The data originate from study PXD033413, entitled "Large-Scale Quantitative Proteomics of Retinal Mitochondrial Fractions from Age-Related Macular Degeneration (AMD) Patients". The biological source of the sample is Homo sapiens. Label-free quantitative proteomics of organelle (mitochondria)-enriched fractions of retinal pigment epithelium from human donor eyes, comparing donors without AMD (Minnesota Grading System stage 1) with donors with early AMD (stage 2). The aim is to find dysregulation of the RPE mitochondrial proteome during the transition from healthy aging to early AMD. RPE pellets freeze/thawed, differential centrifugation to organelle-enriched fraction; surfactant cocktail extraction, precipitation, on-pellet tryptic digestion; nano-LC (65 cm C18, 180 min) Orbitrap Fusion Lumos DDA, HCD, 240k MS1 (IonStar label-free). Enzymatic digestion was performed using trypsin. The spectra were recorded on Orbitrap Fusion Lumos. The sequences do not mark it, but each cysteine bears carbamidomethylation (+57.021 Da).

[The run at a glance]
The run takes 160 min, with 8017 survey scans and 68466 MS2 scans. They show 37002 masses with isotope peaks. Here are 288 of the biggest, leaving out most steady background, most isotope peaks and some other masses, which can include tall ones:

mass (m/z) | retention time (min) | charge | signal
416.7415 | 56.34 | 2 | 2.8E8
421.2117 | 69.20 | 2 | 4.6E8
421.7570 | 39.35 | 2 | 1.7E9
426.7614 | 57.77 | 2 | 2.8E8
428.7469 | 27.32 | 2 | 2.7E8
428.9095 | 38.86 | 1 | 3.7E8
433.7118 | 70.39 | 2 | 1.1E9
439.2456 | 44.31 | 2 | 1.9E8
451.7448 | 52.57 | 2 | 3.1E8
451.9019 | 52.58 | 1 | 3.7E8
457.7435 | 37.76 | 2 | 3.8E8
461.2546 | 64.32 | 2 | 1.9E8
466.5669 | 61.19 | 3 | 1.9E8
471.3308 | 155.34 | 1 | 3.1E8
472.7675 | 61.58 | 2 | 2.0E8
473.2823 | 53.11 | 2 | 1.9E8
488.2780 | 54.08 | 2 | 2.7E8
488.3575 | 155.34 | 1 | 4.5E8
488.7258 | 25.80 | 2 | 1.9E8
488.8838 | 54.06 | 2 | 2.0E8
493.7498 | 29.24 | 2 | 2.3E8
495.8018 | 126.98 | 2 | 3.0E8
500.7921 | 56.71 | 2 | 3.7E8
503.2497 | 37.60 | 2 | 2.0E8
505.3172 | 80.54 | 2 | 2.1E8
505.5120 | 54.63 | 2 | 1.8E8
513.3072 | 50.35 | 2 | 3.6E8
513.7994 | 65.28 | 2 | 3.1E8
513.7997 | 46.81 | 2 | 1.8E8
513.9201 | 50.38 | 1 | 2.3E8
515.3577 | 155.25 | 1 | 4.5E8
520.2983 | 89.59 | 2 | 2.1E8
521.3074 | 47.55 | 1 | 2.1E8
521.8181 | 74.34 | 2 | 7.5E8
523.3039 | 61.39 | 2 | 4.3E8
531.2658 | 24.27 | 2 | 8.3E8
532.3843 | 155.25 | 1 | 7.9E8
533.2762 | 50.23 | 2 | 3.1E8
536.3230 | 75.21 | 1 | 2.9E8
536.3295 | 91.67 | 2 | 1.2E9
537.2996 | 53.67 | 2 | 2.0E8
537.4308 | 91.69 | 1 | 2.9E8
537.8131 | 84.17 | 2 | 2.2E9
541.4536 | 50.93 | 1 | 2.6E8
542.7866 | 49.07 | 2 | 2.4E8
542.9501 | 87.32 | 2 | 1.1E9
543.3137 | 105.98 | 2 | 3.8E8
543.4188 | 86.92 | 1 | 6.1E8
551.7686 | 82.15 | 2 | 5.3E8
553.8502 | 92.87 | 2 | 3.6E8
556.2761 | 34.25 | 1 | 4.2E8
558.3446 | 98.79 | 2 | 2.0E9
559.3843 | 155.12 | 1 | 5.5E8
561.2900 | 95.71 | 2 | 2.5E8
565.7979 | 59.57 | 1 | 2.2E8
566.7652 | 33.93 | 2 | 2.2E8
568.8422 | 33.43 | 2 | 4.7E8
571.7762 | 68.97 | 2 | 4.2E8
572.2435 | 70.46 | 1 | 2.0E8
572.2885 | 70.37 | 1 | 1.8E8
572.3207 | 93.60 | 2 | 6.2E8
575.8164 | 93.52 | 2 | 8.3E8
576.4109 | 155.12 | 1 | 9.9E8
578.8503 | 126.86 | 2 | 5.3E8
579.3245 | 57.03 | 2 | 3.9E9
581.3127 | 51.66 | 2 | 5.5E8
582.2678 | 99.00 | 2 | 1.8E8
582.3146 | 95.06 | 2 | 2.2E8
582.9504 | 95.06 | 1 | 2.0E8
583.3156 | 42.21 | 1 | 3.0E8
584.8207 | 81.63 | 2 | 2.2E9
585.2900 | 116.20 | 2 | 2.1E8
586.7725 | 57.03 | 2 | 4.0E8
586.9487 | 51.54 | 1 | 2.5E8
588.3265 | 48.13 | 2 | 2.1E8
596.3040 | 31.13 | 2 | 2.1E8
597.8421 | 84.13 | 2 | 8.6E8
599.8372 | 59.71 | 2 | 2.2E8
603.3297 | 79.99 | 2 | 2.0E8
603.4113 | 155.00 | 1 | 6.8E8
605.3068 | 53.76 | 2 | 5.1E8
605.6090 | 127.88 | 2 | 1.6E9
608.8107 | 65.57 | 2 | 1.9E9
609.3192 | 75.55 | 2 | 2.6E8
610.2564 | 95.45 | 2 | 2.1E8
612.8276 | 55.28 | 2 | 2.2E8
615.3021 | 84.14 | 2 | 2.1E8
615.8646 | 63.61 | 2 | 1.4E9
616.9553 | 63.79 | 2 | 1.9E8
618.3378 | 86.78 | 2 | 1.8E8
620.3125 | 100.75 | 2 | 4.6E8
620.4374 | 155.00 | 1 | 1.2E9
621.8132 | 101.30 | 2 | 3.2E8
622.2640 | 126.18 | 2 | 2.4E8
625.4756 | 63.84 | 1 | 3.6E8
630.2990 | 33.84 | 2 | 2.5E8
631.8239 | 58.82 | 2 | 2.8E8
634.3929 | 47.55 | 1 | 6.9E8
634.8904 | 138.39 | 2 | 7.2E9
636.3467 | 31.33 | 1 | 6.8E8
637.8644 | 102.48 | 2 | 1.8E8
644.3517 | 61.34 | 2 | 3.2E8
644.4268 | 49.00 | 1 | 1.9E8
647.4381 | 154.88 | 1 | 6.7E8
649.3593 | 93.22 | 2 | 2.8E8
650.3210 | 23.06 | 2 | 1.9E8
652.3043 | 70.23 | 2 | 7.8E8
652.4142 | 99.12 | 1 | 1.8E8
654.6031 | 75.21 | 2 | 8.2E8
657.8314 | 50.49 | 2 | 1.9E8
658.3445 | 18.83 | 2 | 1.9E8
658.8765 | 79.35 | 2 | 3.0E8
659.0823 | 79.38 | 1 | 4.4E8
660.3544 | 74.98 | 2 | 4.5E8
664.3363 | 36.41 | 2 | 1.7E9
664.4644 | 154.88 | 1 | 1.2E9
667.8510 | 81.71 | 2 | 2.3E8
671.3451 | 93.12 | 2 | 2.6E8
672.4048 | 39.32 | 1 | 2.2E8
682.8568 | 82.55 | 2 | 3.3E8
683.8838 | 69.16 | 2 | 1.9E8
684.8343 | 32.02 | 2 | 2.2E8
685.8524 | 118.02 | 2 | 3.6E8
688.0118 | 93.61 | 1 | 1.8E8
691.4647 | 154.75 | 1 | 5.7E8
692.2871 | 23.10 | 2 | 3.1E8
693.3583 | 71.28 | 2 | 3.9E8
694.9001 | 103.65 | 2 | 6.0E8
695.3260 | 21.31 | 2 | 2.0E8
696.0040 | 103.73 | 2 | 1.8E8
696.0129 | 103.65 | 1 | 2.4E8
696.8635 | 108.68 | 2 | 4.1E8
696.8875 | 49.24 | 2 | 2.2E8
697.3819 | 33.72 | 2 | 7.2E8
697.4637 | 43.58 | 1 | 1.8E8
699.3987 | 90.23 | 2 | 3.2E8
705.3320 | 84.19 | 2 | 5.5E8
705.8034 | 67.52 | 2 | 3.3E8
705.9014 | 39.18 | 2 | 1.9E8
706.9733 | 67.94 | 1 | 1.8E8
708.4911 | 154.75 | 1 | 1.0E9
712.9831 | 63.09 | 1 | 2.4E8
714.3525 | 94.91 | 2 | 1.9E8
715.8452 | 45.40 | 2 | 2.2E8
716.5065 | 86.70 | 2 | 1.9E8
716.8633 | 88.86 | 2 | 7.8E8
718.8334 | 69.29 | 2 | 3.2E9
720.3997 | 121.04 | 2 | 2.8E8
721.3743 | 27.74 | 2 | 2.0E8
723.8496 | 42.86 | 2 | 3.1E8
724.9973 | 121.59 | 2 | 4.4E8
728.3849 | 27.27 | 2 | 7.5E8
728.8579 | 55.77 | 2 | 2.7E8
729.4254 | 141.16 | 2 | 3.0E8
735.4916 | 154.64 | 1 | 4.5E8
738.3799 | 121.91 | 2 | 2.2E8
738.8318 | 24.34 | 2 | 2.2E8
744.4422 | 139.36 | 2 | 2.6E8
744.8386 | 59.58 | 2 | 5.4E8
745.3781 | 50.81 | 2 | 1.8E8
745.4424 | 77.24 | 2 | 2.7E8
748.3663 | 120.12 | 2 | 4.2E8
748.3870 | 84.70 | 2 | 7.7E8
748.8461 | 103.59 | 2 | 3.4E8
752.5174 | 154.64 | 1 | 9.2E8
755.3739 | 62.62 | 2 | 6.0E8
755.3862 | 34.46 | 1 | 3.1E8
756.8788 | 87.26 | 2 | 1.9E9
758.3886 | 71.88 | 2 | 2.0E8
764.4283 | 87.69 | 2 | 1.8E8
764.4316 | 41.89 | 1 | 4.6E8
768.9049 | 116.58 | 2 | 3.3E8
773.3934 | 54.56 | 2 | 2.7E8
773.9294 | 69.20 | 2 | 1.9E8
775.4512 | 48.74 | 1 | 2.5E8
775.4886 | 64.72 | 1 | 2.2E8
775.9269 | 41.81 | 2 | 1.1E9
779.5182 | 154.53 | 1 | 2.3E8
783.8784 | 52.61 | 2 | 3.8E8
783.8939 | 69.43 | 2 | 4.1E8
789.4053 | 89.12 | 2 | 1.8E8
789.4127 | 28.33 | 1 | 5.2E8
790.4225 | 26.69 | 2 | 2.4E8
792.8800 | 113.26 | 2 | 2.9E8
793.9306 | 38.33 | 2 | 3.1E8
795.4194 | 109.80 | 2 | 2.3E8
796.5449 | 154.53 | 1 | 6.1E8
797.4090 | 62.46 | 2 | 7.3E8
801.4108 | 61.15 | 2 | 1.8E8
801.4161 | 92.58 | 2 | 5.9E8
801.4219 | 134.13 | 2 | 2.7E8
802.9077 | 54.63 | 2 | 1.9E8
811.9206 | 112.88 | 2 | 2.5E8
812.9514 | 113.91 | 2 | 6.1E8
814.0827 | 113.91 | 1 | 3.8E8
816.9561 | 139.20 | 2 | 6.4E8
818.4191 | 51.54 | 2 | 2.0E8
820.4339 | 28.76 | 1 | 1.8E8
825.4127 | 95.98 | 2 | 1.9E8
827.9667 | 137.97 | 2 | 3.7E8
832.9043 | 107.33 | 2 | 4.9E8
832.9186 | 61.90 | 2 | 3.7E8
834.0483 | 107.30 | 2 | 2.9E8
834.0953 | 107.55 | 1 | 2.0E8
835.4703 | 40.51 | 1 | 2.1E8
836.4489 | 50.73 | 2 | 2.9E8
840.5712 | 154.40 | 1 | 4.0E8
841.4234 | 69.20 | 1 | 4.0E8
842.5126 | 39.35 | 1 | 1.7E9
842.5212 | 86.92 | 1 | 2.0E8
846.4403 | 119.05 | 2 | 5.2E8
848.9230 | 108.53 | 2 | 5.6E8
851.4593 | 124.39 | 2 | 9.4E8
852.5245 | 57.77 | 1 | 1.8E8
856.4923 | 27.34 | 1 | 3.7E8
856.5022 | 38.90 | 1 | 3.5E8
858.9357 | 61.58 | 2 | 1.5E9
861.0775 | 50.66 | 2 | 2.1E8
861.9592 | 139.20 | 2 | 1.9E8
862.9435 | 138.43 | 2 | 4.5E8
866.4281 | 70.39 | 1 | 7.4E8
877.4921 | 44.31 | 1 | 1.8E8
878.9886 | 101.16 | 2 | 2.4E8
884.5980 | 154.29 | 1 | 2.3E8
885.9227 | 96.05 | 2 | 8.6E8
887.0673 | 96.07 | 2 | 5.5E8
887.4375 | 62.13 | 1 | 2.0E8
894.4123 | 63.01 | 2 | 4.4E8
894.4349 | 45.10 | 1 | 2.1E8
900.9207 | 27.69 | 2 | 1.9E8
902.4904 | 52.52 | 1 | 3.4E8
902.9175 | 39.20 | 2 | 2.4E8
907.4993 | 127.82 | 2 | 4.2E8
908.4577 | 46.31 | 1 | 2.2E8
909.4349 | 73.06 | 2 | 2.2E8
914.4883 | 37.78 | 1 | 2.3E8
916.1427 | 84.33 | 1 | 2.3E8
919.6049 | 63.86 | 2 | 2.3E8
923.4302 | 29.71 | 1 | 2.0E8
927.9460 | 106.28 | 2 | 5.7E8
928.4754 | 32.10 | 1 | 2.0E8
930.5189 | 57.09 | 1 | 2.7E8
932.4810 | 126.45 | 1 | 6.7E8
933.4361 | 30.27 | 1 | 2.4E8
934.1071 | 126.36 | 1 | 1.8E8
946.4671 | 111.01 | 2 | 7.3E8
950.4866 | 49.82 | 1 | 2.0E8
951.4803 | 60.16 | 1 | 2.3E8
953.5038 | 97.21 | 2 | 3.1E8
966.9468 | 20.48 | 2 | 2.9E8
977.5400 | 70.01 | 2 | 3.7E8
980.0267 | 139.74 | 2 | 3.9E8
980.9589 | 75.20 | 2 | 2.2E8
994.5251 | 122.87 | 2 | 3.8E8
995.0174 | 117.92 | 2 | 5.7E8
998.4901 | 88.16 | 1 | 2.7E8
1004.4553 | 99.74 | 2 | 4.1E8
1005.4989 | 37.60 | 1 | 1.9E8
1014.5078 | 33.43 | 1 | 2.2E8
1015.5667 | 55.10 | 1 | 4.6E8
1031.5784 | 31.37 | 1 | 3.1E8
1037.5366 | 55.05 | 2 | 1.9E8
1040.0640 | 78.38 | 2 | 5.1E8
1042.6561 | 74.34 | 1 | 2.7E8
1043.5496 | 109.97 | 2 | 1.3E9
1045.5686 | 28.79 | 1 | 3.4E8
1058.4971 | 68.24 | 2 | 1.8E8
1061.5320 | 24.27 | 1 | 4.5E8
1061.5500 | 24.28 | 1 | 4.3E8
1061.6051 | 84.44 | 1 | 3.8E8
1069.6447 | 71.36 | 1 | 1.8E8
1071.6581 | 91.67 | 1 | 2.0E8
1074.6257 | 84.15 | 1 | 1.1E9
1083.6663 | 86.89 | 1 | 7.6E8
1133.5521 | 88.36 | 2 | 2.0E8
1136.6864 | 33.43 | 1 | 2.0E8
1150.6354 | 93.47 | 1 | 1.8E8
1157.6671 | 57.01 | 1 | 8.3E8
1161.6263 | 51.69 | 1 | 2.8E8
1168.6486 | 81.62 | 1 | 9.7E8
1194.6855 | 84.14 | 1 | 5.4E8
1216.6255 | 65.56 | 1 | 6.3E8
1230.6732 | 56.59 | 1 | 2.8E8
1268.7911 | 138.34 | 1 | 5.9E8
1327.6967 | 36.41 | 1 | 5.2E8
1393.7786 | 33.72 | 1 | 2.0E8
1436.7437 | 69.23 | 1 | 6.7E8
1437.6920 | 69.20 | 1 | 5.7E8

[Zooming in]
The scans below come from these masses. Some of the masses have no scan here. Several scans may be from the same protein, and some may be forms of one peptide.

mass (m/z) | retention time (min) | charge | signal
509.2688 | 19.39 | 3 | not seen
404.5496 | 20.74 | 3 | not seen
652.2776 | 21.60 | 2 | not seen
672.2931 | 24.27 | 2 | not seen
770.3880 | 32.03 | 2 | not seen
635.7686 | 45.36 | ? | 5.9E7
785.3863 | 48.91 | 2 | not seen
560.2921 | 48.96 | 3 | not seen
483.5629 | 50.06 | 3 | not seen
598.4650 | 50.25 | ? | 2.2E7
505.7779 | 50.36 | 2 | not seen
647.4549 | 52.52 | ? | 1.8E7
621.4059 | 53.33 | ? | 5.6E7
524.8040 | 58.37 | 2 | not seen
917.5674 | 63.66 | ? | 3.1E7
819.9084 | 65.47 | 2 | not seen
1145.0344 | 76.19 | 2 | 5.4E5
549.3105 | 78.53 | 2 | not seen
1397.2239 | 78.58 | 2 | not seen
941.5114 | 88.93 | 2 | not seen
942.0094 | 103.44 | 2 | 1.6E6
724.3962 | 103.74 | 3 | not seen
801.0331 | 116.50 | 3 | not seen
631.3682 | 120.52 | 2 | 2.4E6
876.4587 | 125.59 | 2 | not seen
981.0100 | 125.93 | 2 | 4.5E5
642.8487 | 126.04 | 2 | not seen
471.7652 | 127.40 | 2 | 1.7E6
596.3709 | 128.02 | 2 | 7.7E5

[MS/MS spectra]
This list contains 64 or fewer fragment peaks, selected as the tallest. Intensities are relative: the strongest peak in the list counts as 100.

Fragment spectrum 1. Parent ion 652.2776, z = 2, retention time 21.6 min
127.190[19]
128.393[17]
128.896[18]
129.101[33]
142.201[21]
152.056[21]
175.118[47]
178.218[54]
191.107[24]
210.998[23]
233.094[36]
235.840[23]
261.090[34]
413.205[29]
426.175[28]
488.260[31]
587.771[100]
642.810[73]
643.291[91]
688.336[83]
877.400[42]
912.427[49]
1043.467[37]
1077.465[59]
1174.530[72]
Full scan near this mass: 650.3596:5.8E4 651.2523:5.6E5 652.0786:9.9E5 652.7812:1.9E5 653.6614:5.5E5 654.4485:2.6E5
Assigned peaks:
175.118 → y_1
233.094 → a_2
261.090 → b_2
413.205 → y_7++
488.260 → y_4
688.336 → y_6
912.427 → y_8
1043.467 → y_9
Peptide call: EMMSHAEGQQR 99%
Protein: Oxysterol-binding protein-related protein 11 (OSBPL11, Q9BXB4)

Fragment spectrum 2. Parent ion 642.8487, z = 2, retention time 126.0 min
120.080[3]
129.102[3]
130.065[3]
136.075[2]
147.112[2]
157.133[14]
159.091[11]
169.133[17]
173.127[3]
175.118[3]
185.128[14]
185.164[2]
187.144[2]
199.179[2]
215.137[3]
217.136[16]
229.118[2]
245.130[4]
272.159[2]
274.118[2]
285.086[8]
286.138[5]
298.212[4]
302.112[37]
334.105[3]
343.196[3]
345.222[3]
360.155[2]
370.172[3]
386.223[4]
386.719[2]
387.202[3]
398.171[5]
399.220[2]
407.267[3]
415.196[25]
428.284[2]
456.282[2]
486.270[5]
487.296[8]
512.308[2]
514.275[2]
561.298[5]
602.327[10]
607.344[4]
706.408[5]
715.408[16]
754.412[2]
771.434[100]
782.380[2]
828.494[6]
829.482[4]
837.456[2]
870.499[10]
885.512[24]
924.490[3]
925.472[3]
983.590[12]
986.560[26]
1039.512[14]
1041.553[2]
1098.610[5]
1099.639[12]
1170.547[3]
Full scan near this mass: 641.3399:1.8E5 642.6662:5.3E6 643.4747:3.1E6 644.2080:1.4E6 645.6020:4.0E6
Assigned peaks:
159.091 → imm(W)
175.118 → y_1
229.118 → int. DL
274.118 → a_2
302.112 → b_2
345.222 → y_3
386.223 → y_7++
387.202 → a_3
415.196 → b_3
561.298 → y_5
754.412 → y_7-NH3
771.434 → y_7
870.499 → y_8
983.590 → y_9
1098.610 → y_10
Peptide call: WDLVPLSELGR 99%
Protein: Polypeptide N-acetylgalactosaminyltransferase 11 (GALNT11, Q8NCW6)
Further peaks fit a co-eluting peptide: ALLTGLLDLQAR (2+, m/z 642.39): b_2 185.128, b_3 298.212, b_5 456.282, y_4 487.296, y_5 602.327, y_6 715.408, y_7 828.494, y_8 885.512, y_9 986.560, y_10 1099.639

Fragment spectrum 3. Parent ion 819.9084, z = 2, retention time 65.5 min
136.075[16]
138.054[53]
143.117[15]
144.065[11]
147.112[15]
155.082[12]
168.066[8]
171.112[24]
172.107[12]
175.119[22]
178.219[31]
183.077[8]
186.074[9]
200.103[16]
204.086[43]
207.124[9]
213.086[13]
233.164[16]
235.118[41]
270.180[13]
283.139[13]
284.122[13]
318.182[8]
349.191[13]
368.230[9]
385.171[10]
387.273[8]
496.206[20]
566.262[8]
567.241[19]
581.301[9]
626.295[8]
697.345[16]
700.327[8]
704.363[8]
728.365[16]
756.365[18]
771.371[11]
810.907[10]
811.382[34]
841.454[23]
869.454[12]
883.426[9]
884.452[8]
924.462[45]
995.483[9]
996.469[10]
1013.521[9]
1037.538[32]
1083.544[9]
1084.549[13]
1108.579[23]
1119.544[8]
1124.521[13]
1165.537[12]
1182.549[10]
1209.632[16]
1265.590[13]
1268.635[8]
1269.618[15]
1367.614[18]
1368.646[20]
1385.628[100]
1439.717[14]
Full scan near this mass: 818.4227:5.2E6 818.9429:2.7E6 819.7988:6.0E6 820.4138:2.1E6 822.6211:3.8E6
Assigned peaks:
136.075 → imm(Y)
147.112 → y_1
172.107 → a_2
183.077 → b_2-NH3
200.103 → b_2
283.139 → b_3-H2O
284.122 → b_3-NH3
349.191 → y_3
626.295 → y_5
697.345 → y_6
810.907 → precursor-H2O++
811.382 → y_7
924.462 → y_8
1013.521 → b_10
1037.538 → y_9
1108.579 → y_10
1209.632 → y_11
1439.717 → y_13
Peptide call: QATETAILNANYMAK 99%
Protein: Glycine dehydrogenase (decarboxylating), mitochondrial (GLDC, P23378)

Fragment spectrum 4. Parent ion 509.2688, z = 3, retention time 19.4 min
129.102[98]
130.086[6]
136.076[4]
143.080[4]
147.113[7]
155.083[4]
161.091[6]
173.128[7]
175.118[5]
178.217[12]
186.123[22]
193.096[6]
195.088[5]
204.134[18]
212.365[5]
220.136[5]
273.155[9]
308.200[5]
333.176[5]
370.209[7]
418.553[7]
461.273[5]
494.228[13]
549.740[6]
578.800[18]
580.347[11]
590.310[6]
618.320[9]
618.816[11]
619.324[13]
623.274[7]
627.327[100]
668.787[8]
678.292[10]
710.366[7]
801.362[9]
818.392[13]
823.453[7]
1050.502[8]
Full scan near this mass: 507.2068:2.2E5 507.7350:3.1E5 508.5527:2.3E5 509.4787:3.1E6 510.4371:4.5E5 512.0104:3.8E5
Assigned peaks:
129.102 → y_1-H2O
130.086 → y_1-NH3
147.113 → y_1
186.123 → y_2-H2O
204.134 → y_2
273.155 → b_3
333.176 → y_3
370.209 → b_4
418.553 → y_11+++
461.273 → y_4
578.800 → y_10++
580.347 → b_6
590.310 → y_5
618.320 → y_11-H2O++
618.816 → y_11-NH3++
627.327 → y_11++
818.392 → y_7
Peptide call: SGKPPLQNNEKEGK 99%
Protein: ATP-binding cassette sub-family D member 3 (ABCD3, P28288)

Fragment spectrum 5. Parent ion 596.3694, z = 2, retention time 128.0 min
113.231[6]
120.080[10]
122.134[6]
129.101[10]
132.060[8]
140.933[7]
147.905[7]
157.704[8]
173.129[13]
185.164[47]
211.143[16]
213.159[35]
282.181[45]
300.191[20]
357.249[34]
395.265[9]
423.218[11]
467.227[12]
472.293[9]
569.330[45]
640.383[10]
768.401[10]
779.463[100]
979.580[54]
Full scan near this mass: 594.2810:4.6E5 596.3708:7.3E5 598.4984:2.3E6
Assigned peaks:
129.101 → y_1-H2O
185.164 → a_2
211.143 → int. LP
213.159 → b_2
282.181 → b_3-H2O
300.191 → b_3
357.249 → y_3
395.265 → b_4-H2O
569.330 → y_5
779.463 → y_7
979.580 → y_9
Peptide call: VLSLPLPDPLK 99%
Protein: Protein-L-isoaspartate O-methyltransferase domain-containing protein 2 (PCMTD2, Q9NV79)

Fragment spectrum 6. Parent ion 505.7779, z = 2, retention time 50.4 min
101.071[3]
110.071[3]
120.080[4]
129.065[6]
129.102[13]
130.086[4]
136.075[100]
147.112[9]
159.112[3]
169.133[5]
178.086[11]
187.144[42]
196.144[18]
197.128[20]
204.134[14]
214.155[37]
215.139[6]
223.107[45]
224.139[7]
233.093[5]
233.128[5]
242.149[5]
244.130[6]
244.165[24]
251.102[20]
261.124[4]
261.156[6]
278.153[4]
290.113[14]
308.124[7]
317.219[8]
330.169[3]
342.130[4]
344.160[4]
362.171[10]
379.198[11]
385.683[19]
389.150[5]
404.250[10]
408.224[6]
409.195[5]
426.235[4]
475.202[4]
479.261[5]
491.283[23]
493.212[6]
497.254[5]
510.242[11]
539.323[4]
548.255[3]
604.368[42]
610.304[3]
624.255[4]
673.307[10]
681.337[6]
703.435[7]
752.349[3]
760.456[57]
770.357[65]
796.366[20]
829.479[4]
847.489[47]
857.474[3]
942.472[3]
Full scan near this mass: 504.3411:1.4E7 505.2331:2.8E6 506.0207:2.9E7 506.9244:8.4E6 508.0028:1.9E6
Assigned peaks:
129.102 → y_1-H2O
130.086 → y_1-NH3
136.075 → imm(Y)
147.112 → y_1
204.134 → y_2
223.107 → a_2
233.093 → b_2-H2O
244.130 → int. SGV
251.102 → b_2
290.113 → b_3-H2O
308.124 → b_3
317.219 → y_3
404.250 → y_4
491.283 → y_5
604.368 → y_6
703.435 → y_7
760.456 → y_8
829.479 → y_9-H2O
847.489 → y_9
Peptide call: YSGVLSSIGK 99%
Protein: Mitochondrial carrier homolog 1 (MTCH1, Q9NZJ7)
Further peaks fit a co-eluting peptide: QIPYTMMK (2+, m/z 506.25): b_2 242.149, y_2 278.153, y_3 409.195, y_4 510.242, y_5 673.307, y_6 770.357

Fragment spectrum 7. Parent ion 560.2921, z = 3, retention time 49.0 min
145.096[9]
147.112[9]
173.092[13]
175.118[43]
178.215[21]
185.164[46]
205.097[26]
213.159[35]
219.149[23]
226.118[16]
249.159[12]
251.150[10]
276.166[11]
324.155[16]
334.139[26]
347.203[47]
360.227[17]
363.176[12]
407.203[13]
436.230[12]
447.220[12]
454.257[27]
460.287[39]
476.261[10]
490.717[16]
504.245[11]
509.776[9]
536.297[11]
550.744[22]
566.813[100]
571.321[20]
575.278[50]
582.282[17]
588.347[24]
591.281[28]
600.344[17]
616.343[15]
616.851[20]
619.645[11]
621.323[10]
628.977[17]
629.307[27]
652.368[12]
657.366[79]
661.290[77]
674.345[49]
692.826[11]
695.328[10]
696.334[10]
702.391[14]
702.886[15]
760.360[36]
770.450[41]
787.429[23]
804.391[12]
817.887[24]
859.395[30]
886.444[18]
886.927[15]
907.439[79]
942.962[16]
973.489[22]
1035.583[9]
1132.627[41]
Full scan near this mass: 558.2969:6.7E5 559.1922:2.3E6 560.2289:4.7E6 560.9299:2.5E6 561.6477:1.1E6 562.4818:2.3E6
Assigned peaks:
175.118 → y_1
363.176 → int. PQH
436.230 → int. QHLG
454.257 → y_8++
476.261 → int. PQHL
509.776 → y_9-NH3++
566.813 → y_10++
600.344 → y_5
616.343 → y_11++
616.851 → y_11++ isotope
657.366 → y_6
702.391 → y_13++
702.886 → y_13++ isotope
770.450 → y_7
1132.627 → y_10
Peptide call: SGMTAVPQHLGPSLQR 99%
Protein: Plakophilin-4 (PKP4, Q99569)

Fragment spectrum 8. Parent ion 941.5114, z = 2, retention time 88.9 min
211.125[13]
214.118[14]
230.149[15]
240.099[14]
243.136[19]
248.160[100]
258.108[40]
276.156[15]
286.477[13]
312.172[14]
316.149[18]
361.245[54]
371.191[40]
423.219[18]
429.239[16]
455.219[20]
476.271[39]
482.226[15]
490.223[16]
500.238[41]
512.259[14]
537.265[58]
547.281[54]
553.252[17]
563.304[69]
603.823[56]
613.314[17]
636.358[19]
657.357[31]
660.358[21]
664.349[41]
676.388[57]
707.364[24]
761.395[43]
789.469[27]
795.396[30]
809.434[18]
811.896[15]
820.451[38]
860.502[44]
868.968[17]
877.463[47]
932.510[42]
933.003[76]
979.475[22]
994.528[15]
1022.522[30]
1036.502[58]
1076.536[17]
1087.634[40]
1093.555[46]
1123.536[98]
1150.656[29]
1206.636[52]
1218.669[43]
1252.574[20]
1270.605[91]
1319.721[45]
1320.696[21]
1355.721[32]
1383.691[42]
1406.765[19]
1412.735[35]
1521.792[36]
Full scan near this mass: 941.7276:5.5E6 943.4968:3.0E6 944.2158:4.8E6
Assigned peaks:
230.149 → y_2-H2O
248.160 → y_2
316.149 → int. LSD
361.245 → y_3
455.219 → b_9++
476.271 → y_4
547.281 → b_11++
563.304 → y_5
603.823 → b_12++
636.358 → a_7
660.358 → b_13++
664.349 → b_7
676.388 → y_6
761.395 → b_15++
789.469 → y_7
795.396 → b_8
809.434 → b_16-NH3++
820.451 → y_16++
860.502 → y_8
868.968 → y_17-NH3++
877.463 → y_17++
932.510 → precursor-H2O++
933.003 → precursor-NH3++
994.528 → a_10
1022.522 → b_10
1076.536 → b_11-NH3
1087.634 → y_10
1093.555 → b_11
1206.636 → b_12
1218.669 → y_11
1319.721 → b_13
1355.721 → y_12
1406.765 → b_14
1412.735 → y_13
1521.792 → b_15
Peptide call: KNGGLGHMNIALLSDLTK 99%
Protein: Thioredoxin-dependent peroxide reductase, mitochondrial (PRDX3, P30048)
Further peaks fit a co-eluting peptide: LEQELFSGGNTGINFEK (2+, m/z 941.96): y_2 276.156, b_3 371.191, b_4 500.238, y_4 537.265, b_5 613.314, y_10 1036.502, y_11 1123.536, y_12 1270.605, y_13 1383.691

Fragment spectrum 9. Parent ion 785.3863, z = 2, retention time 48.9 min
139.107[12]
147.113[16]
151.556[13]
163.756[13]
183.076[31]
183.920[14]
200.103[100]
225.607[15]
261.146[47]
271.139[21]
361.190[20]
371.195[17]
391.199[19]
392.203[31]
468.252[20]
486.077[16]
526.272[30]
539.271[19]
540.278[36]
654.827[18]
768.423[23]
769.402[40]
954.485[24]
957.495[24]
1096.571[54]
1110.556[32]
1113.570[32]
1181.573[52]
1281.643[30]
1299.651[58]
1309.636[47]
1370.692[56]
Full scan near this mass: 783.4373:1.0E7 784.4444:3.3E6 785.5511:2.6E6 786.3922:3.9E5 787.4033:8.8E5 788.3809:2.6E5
Assigned peaks:
183.076 → b_2-NH3
200.103 → b_2
261.146 → y_2
271.139 → b_3
371.195 → y_3-H2O
769.402 → b_8
957.495 → y_8
1113.570 → y_10
1181.573 → b_12
1281.643 → y_12-H2O
1299.651 → y_12
1309.636 → b_13
1370.692 → y_13
Peptide call: AQAGEGVRPSPMQLE 99%
Protein: Pyridoxal kinase (PDXK, O00764)

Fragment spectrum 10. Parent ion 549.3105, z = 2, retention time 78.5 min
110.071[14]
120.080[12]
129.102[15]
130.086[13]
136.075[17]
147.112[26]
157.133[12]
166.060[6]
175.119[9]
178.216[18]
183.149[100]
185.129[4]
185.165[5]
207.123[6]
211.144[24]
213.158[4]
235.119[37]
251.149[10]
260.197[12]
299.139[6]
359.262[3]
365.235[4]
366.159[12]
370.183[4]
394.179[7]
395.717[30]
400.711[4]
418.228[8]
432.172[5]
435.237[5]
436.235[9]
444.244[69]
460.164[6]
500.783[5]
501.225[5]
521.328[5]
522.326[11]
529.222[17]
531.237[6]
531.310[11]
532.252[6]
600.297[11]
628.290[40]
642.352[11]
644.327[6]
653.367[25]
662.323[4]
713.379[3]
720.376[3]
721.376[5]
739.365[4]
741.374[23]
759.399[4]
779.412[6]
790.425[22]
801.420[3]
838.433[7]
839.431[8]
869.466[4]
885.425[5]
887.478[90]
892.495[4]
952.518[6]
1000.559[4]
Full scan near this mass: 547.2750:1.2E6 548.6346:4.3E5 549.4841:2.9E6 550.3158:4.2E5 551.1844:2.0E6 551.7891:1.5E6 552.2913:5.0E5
Assigned peaks:
110.071 → imm(H)
129.102 → y_1-H2O
130.086 → y_1-NH3
136.075 → imm(Y)
147.112 → y_1
183.149 → a_2
185.165 → int. VI-CO
207.123 → int. PH-CO
211.144 → b_2
213.158 → int. VI
235.119 → int. PH
260.197 → y_2
359.262 → y_3
366.159 → int. PHM
370.183 → b_6++
394.179 → int. MYV
395.717 → y_6++
444.244 → y_7++
500.783 → y_8++
522.326 → y_4
529.222 → int. PHMY
531.237 → int. HMYV
628.290 → int. PHMYV
653.367 → y_5
739.365 → b_6
741.374 → int. PHMYVI
790.425 → y_6
838.433 → b_7
887.478 → y_7
1000.559 → y_8
Peptide call: PLPHMYVIK 99%
Protein: Succinate dehydrogenase [ubiquinone] iron-sulfur subunit, mitochondrial (SDHB, P21912)

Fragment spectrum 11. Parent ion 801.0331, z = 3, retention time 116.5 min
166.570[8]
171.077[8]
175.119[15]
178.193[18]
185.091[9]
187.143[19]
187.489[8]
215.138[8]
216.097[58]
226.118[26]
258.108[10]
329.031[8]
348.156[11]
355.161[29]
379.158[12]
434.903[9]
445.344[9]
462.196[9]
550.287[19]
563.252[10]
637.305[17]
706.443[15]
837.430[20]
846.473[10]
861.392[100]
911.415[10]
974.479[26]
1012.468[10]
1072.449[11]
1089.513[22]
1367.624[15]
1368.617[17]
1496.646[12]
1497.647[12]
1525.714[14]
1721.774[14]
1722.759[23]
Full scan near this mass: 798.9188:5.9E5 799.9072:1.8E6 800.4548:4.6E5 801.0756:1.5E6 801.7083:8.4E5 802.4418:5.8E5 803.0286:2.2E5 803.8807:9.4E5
Assigned peaks:
175.119 → y_1
185.091 → int. SP
216.097 → b_2
226.118 → int. PQ
258.108 → int. QE
355.161 → int. PQE
379.158 → b_3
462.196 → b_4-H2O
550.287 → y_4
563.252 → b_5-H2O
637.305 → y_5
837.430 → y_7
861.392 → y_14++
974.479 → y_8
1089.513 → y_9
1367.624 → y_11
1368.617 → y_11 isotope
1496.646 → y_12
1497.647 → y_12 isotope
1721.774 → y_14
Peptide call: TNYTTVPQEFMDHSISPFMR 99%
Protein: Sulfotransferase 1A1 (SULT1A1, P50225)

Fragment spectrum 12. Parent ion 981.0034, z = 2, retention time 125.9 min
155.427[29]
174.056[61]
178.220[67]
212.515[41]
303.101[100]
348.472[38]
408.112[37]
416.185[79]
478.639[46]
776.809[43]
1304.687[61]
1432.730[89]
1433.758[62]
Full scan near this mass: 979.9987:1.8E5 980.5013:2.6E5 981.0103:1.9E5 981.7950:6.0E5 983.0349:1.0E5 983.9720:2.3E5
Assigned peaks:
174.056 → b_1
303.101 → b_2
416.185 → b_3
1304.687 → y_11
1432.730 → y_12
Peptide call: [+42.0106]-MELIQDTSRPPLEYVK 90%
Protein: Sulfotransferase 1A1 (SULT1A1, P50225) (or a close relative)

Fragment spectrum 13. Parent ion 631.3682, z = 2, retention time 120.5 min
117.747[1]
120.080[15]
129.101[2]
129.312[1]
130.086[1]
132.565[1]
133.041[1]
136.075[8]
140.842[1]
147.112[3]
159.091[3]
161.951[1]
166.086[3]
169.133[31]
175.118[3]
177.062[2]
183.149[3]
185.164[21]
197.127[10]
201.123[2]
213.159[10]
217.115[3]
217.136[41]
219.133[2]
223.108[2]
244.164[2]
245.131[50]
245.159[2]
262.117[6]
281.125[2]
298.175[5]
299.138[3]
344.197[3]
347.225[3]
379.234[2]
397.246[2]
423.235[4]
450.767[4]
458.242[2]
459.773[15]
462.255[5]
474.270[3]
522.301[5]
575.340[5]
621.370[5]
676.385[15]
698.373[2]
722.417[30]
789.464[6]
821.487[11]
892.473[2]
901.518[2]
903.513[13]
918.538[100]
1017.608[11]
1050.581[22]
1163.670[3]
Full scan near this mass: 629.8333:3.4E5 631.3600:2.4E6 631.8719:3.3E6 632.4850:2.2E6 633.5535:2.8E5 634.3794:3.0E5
Assigned peaks:
120.080 → imm(F)
169.133 → int. VP-CO
175.118 → y_1
197.127 → int. VP
201.123 → int. VT
217.136 → a_2
245.131 → b_2
298.175 → int. PVT
344.197 → b_3
397.246 → int. VPVT
423.235 → y_3
450.767 → y_8-H2O++
459.773 → y_8++
522.301 → y_4
621.370 → y_5
722.417 → y_6
821.487 → y_7
901.518 → y_8-NH3
918.538 → y_8
1017.608 → y_9
Peptide call: LMVPVTVVFTR 99%
Protein: GPI-anchor transamidase component PIGS (PIGS, Q96S52)
Further peaks fit a co-eluting peptide: VLFNITLDSIK (2+, m/z 631.87): y_1 147.112, b_2 213.159, y_3 347.225, y_4 462.255, b_4 474.270, y_5 575.340, y_6 676.385, y_7 789.464, y_8 903.513, y_9 1050.581, y_10 1163.670

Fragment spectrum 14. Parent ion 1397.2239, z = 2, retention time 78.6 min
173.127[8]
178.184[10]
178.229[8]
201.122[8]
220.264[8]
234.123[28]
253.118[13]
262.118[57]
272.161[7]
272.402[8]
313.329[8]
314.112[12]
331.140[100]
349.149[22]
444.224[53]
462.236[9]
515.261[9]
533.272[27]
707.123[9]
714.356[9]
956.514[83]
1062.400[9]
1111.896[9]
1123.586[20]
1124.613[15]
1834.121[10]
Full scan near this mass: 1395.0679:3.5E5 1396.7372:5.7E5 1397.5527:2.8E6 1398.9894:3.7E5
Assigned peaks: no assignments
Peptide call: unidentified

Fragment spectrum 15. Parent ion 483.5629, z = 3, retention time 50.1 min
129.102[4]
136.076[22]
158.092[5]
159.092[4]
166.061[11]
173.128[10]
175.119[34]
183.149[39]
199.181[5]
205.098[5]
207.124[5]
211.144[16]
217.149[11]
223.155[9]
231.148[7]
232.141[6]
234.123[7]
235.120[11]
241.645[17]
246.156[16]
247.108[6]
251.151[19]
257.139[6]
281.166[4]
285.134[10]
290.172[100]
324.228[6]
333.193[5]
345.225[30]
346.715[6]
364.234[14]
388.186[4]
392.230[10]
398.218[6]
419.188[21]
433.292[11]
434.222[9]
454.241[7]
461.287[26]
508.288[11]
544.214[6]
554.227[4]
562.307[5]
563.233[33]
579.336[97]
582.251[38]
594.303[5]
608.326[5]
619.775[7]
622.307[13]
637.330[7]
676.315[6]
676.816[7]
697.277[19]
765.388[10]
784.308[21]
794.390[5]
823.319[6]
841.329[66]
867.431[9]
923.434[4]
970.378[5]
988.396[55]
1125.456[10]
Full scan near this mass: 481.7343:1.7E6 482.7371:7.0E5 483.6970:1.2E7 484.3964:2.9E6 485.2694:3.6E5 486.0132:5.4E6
Assigned peaks:
136.076 → imm(Y)
158.092 → y_1-NH3
175.119 → y_1
183.149 → a_2
205.098 → int. FG
211.144 → b_2
223.155 → int. IH-CO
231.148 → b_4++
251.151 → int. IH
257.139 → int. HF-CO
285.134 → int. HF
324.228 → b_3
333.193 → b_6++
364.234 → int. IIH
398.218 → int. IHF
419.188 → y_3
433.292 → a_4
434.222 → b_8++
461.287 → b_4
554.227 → y_9-H2O++
563.233 → y_9++
582.251 → y_4
619.775 → y_10++
676.315 → y_11++
676.816 → y_11++ isotope
697.277 → y_5
784.308 → y_6
823.319 → y_7-H2O
841.329 → y_7
867.431 → b_8
970.378 → y_8-H2O
988.396 → y_8
1125.456 → y_9
Peptide call: PIIHFGSDYEDR 99%
Protein: Major prion protein (PRNP, P04156)

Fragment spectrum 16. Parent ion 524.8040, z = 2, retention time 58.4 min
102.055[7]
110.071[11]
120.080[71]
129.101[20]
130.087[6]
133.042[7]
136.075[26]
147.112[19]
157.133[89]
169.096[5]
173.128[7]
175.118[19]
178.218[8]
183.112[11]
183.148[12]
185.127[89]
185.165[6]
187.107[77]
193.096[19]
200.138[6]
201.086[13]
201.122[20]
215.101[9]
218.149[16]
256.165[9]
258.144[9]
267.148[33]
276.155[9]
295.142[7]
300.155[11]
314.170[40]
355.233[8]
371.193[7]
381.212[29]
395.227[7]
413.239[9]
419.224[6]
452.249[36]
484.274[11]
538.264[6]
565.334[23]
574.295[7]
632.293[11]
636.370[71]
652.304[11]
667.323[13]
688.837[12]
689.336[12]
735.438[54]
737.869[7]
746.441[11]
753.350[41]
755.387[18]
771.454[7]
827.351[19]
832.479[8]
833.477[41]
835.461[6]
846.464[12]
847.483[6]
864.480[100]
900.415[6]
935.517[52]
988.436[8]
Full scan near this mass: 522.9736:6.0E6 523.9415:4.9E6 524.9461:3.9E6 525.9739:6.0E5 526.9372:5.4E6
Assigned peaks:
102.055 → imm(E)
129.101 → y_1-H2O
130.087 → y_1-NH3
136.075 → imm(Y)
147.112 → y_1
157.133 → a_2
185.127 → b_2
200.138 → y_2-H2O
201.086 → int. AE
201.122 → y_2-NH3
218.149 → y_2
256.165 → int. ALA
300.155 → int. AEV
314.170 → b_3
355.233 → int. VALA
371.193 → int. AEVA
381.212 → y_3
395.227 → b_4-H2O
413.239 → b_4
452.249 → y_4
484.274 → b_5
565.334 → y_5
636.370 → y_6
735.438 → y_7
846.464 → y_8-H2O
864.480 → y_8
935.517 → y_9
Peptide call: LAEVALAYAK 99%
Protein: Delta-aminolevulinic acid dehydratase (ALAD, P13716)

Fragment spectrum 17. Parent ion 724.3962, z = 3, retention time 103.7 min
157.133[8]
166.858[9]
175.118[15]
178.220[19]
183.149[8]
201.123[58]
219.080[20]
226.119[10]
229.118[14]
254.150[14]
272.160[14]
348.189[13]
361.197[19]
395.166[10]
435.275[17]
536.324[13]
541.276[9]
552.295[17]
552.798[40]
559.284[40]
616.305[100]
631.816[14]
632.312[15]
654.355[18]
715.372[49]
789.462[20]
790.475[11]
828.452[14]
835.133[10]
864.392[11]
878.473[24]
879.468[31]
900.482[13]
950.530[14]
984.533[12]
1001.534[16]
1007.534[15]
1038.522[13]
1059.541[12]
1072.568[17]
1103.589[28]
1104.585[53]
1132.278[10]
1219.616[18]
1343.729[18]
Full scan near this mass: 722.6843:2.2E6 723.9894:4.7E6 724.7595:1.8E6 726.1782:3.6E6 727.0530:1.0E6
Assigned peaks:
254.150 → b_3-H2O
272.160 → b_3
348.189 → y_4
541.276 → y_6-H2O
559.284 → y_6
616.305 → y_7
715.372 → y_8
789.462 → b_7
828.452 → y_9
984.533 → b_20++
1072.568 → b_10
1343.729 → b_13
Peptide call: GLTFTLRPGEVTALVGPNGSGK 90%
Protein: Antigen peptide transporter 1 (TAP1, Q03518) (or a close relative)

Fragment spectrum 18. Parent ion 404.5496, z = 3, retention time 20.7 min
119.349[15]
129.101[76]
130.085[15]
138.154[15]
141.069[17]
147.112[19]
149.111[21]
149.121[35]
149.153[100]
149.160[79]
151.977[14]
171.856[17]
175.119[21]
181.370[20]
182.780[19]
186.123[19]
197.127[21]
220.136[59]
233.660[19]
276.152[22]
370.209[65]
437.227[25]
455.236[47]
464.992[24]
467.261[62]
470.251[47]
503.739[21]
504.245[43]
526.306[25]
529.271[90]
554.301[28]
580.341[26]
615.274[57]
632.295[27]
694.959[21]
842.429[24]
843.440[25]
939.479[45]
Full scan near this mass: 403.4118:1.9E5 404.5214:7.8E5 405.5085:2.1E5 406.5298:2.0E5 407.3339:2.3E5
Against scan 4, the neutral mass is about 314.16 Da lighter. The peaks in common include scan 4's b_4, b_6 and y_1. Moved by the same mass, divided by the ion's charge: that scan's y_5 to 276.152 (y_2 here), y_7 to 504.245 (y_4 here), y_11++ to 470.251 (y_8++ here).
Assigned peaks:
129.101 → y_1-H2O
130.085 → y_1-NH3
147.112 → y_1
276.152 → y_2
370.209 → b_4
467.261 → b_5
470.251 → y_8++
504.245 → y_4
554.301 → y_10-NH3++
580.341 → b_6
615.274 → y_5-NH3
632.295 → y_5
842.429 → y_7
843.440 → y_7 isotope
939.479 → y_8
Peptide call: SGKPPLQNNEK 99%
Protein: ATP-binding cassette sub-family D member 3 (ABCD3, P28288)

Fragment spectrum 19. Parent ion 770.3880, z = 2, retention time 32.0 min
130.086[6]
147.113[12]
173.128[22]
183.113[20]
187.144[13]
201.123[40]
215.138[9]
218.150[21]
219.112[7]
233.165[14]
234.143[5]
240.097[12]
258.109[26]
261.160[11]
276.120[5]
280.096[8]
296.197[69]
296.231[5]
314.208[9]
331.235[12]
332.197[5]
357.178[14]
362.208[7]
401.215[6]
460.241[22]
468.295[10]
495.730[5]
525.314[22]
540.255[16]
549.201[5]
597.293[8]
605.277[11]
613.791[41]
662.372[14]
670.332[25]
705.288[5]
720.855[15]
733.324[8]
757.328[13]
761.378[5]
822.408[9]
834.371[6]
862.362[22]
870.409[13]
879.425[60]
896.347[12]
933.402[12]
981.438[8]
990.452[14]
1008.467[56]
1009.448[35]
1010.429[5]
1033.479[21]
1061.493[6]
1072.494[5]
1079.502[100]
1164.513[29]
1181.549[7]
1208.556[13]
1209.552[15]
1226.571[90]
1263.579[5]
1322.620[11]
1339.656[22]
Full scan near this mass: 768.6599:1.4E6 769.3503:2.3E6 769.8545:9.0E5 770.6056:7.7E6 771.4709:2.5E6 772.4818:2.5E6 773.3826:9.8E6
Assigned peaks:
130.086 → y_1-NH3
147.113 → y_1
173.128 → a_2
183.113 → b_2-H2O
187.144 → int. TI-CO
201.123 → b_2
215.138 → int. TI
218.150 → y_2
219.112 → int. FA
233.165 → int. IF-CO
240.097 → int. AEG-H2O
258.109 → int. AEG
261.160 → int. IF
296.197 → b_3-H2O
314.208 → b_3
331.235 → y_3
332.197 → int. IFA
362.208 → int. TIF
468.295 → y_4
495.730 → y_9-H2O++
525.314 → y_5
540.255 → y_10++
605.277 → b_11++
613.791 → y_11++
662.372 → y_6
670.332 → y_12++
720.855 → y_13++
761.378 → precursor-H2O++
822.408 → y_7
879.425 → y_8
990.452 → y_9-H2O
1008.467 → y_9
1061.493 → y_10-H2O
1072.494 → b_10
1079.502 → y_10
1181.549 → a_11
1208.556 → y_11-H2O
1209.552 → b_11
1226.571 → y_11
1322.620 → b_12
1339.656 → y_12
Peptide call: VTIFAEGCHGHLAK 99%
Protein: Electron transfer flavoprotein-ubiquinone oxidoreductase, mitochondrial (ETFDH, Q16134)

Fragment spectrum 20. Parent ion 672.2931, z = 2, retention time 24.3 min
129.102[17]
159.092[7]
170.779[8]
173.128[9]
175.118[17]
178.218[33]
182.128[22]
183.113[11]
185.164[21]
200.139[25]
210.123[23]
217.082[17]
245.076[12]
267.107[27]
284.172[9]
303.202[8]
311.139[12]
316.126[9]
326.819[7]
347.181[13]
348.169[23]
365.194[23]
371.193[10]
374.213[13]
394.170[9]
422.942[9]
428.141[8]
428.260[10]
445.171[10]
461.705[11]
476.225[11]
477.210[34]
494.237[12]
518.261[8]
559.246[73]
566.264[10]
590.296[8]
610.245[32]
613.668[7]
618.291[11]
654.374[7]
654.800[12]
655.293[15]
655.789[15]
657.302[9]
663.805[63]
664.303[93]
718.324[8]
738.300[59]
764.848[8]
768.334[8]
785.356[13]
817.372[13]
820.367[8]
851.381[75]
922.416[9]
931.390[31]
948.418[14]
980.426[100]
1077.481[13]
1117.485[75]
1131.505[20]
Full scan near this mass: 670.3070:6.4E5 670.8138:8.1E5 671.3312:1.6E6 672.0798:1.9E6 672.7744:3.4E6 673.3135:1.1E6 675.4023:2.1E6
Assigned peaks:
175.118 → y_1
183.113 → a_2
371.193 → int. EIQ
610.245 → y_5
738.300 → y_6
851.381 → y_7
980.426 → y_8
Peptide call: [-17.0265]-QVH[+15.9949]EIQSCMGR 55%; [-17.0265]-QVHEIQSCM[+15.9949]GR 40%
Localization is not certain.
Protein: Golgi SNAP receptor complex member 2 (GOSR2, O14653)

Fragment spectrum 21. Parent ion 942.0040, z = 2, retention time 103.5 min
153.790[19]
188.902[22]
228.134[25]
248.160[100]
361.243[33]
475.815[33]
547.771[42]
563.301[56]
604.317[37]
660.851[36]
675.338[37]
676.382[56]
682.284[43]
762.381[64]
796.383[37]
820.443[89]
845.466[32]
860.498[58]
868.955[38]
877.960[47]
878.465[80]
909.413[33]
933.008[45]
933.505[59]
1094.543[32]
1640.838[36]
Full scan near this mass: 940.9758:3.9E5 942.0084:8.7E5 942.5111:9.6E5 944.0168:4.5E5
Against scan 8, the neutral mass is about 0.99 Da heavier. The peaks in common include scan 8's y_2, y_3, y_5, y_6, y_8 and y_16++. Shifted by that mass, divided by the ion's charge: that scan's b_8 to 796.383, b_11 to 1094.543, b_11++ to 547.771, b_12++ to 604.317, b_13++ to 660.851.
Assigned peaks:
228.134 → int. NI
248.160 → y_2
361.243 → y_3
547.771 → b_11++
563.301 → y_5
604.317 → b_12++
660.851 → b_13++
676.382 → y_6
796.383 → b_8
820.443 → y_16++
860.498 → y_8
868.955 → b_17++
877.960 → y_17++
878.465 → y_17++ isotope
933.008 → precursor-H2O++
933.505 → precursor-NH3++
1094.543 → b_11
Peptide call: KN[+0.9840]GGLGHMNIALLSDLTK 98%
Protein: Thioredoxin-dependent peroxide reductase, mitochondrial (PRDX3, P30048)

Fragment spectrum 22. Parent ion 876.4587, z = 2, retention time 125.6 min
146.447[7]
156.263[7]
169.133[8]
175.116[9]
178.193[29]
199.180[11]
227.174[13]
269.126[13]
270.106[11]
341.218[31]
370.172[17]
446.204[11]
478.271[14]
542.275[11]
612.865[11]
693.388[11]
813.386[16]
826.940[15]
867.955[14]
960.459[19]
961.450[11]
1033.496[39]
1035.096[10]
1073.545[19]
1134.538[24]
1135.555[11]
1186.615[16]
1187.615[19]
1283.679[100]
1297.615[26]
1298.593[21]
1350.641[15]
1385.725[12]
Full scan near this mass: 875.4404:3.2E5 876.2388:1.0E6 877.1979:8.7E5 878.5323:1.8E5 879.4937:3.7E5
Assigned peaks:
169.133 → a_2
175.116 → y_1
269.126 → int. PGN
370.172 → int. PGNT
813.386 → y_7
826.940 → y_15++
867.955 → precursor-NH3++
960.459 → y_8
1073.545 → y_9
1186.615 → y_10
1187.615 → y_10 isotope
1283.679 → y_11
Peptide call: VPGNTPLLFSTYVMGR 90%
Protein: Cholesterol 24-hydroxylase (CYP46A1, Q9Y6A2)

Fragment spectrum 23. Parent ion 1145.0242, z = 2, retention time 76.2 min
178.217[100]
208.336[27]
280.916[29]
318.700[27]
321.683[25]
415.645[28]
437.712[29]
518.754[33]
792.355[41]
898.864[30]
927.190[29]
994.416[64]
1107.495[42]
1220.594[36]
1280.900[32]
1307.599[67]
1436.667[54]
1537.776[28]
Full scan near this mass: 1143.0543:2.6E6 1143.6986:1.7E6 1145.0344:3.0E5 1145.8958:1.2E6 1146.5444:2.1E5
Assigned peaks:
792.355 → y_7
994.416 → y_9
1107.495 → y_10
1220.594 → y_11
1307.599 → y_12
1436.667 → y_13
Peptide call: TTATVDTYESLLSDSNSNQSR 90%
Protein: DENN domain-containing protein 4C (DENND4C, Q5VZ89)

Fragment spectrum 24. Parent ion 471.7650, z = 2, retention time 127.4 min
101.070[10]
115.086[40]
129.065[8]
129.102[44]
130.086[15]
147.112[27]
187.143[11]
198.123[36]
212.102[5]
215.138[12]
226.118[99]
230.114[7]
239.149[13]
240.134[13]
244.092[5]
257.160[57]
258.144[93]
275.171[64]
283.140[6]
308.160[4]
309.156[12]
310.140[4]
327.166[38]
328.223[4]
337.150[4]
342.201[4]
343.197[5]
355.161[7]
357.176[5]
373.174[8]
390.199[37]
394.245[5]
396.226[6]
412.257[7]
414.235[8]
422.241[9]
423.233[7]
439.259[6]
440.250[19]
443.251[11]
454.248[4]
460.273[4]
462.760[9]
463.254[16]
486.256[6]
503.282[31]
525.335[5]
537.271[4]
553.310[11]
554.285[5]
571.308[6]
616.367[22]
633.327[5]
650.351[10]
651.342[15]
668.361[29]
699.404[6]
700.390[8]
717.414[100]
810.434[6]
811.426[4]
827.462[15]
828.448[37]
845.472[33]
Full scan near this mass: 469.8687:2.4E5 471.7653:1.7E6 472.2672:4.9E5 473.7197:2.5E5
Assigned peaks:
101.070 → imm(Q)
129.102 → y_1-H2O
130.086 → y_1-NH3
147.112 → y_1
187.143 → int. TL-CO
198.123 → a_2
212.102 → int. QT-H2O
215.138 → int. TL
226.118 → b_2
230.114 → int. QT
244.092 → int. DQ
257.160 → y_2-H2O
258.144 → y_2-NH3
275.171 → y_2
309.156 → b_3-H2O
310.140 → b_3-NH3
327.166 → b_3
328.223 → int. TLL
342.201 → int. LLD
343.197 → int. QTL
357.176 → int. LDQ
373.174 → y_3-NH3
390.199 → y_3
412.257 → a_4
414.235 → y_7-H2O++
422.241 → b_4-H2O
440.250 → b_4
443.251 → int. TLLD
462.760 → precursor-H2O++
463.254 → precursor-NH3++
486.256 → y_4-NH3
503.282 → y_4
616.367 → y_5
650.351 → b_6-H2O
668.361 → b_6
699.404 → y_6-H2O
700.390 → y_6-NH3
717.414 → y_6
827.462 → y_7-H2O
828.448 → y_7-NH3
845.472 → y_7
Peptide call: PQTLLDQK 99%
Protein: Sulfotransferase 1A1 (SULT1A1, P50225) (or a close relative)

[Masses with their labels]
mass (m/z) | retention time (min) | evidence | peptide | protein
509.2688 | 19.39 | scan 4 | SGKPPLQNNEKEGK | ABCD3
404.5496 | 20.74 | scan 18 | SGKPPLQNNEK | ABCD3
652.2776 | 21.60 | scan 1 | EMMSHAEGQQR | OSBPL11
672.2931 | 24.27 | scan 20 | [-17.0265]-QVH[+15.9949]EIQSCMGR (site uncertain) | GOSR2
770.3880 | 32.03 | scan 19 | VTIFAEGCHGHLAK | ETFDH
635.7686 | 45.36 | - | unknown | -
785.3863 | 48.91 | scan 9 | AQAGEGVRPSPMQLE | PDXK
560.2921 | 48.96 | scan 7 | SGMTAVPQHLGPSLQR | PKP4
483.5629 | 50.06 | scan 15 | PIIHFGSDYEDR | PRNP
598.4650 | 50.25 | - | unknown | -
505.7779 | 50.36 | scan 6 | YSGVLSSIGK | MTCH1
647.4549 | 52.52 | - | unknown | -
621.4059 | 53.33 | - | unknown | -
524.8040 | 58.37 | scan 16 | LAEVALAYAK | ALAD
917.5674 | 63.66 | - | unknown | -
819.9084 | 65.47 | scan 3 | QATETAILNANYMAK | GLDC
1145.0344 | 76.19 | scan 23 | TTATVDTYESLLSDSNSNQSR | DENND4C
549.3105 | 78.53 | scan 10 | PLPHMYVIK | SDHB
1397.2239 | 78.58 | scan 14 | unknown | -
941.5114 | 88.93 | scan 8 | KNGGLGHMNIALLSDLTK | PRDX3
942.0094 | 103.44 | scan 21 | KN[+0.9840]GGLGHMNIALLSDLTK | PRDX3
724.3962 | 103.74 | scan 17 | GLTFTLRPGEVTALVGPNGSGK | TAP1 (or a close relative)
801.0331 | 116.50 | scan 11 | TNYTTVPQEFMDHSISPFMR | SULT1A1
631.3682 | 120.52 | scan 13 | LMVPVTVVFTR | PIGS
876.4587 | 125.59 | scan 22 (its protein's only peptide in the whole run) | VPGNTPLLFSTYVMGR | CYP46A1 (rests on one peptide)
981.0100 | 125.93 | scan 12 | [+42.0106]-MELIQDTSRPPLEYVK | SULT1A1 (or a close relative)
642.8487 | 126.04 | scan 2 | WDLVPLSELGR | GALNT11
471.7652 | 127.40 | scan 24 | PQTLLDQK | SULT1A1 (or a close relative)
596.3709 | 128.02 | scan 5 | VLSLPLPDPLK | PCMTD2

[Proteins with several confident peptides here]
- Scans 4 and 18: 2 peptides of ATP-binding cassette sub-family D member 3 (ABCD3, P28288). These scans cover residues 40-53 of its 659 residues.
- Scans 11, 12 and 24: 3 peptides of Sulfotransferase 1A1 (SULT1A1, P50225). These scans cover residues 1-16, 115-122 and 238-257 of its 295 residues. 2 of the peptides could also come from a close relative.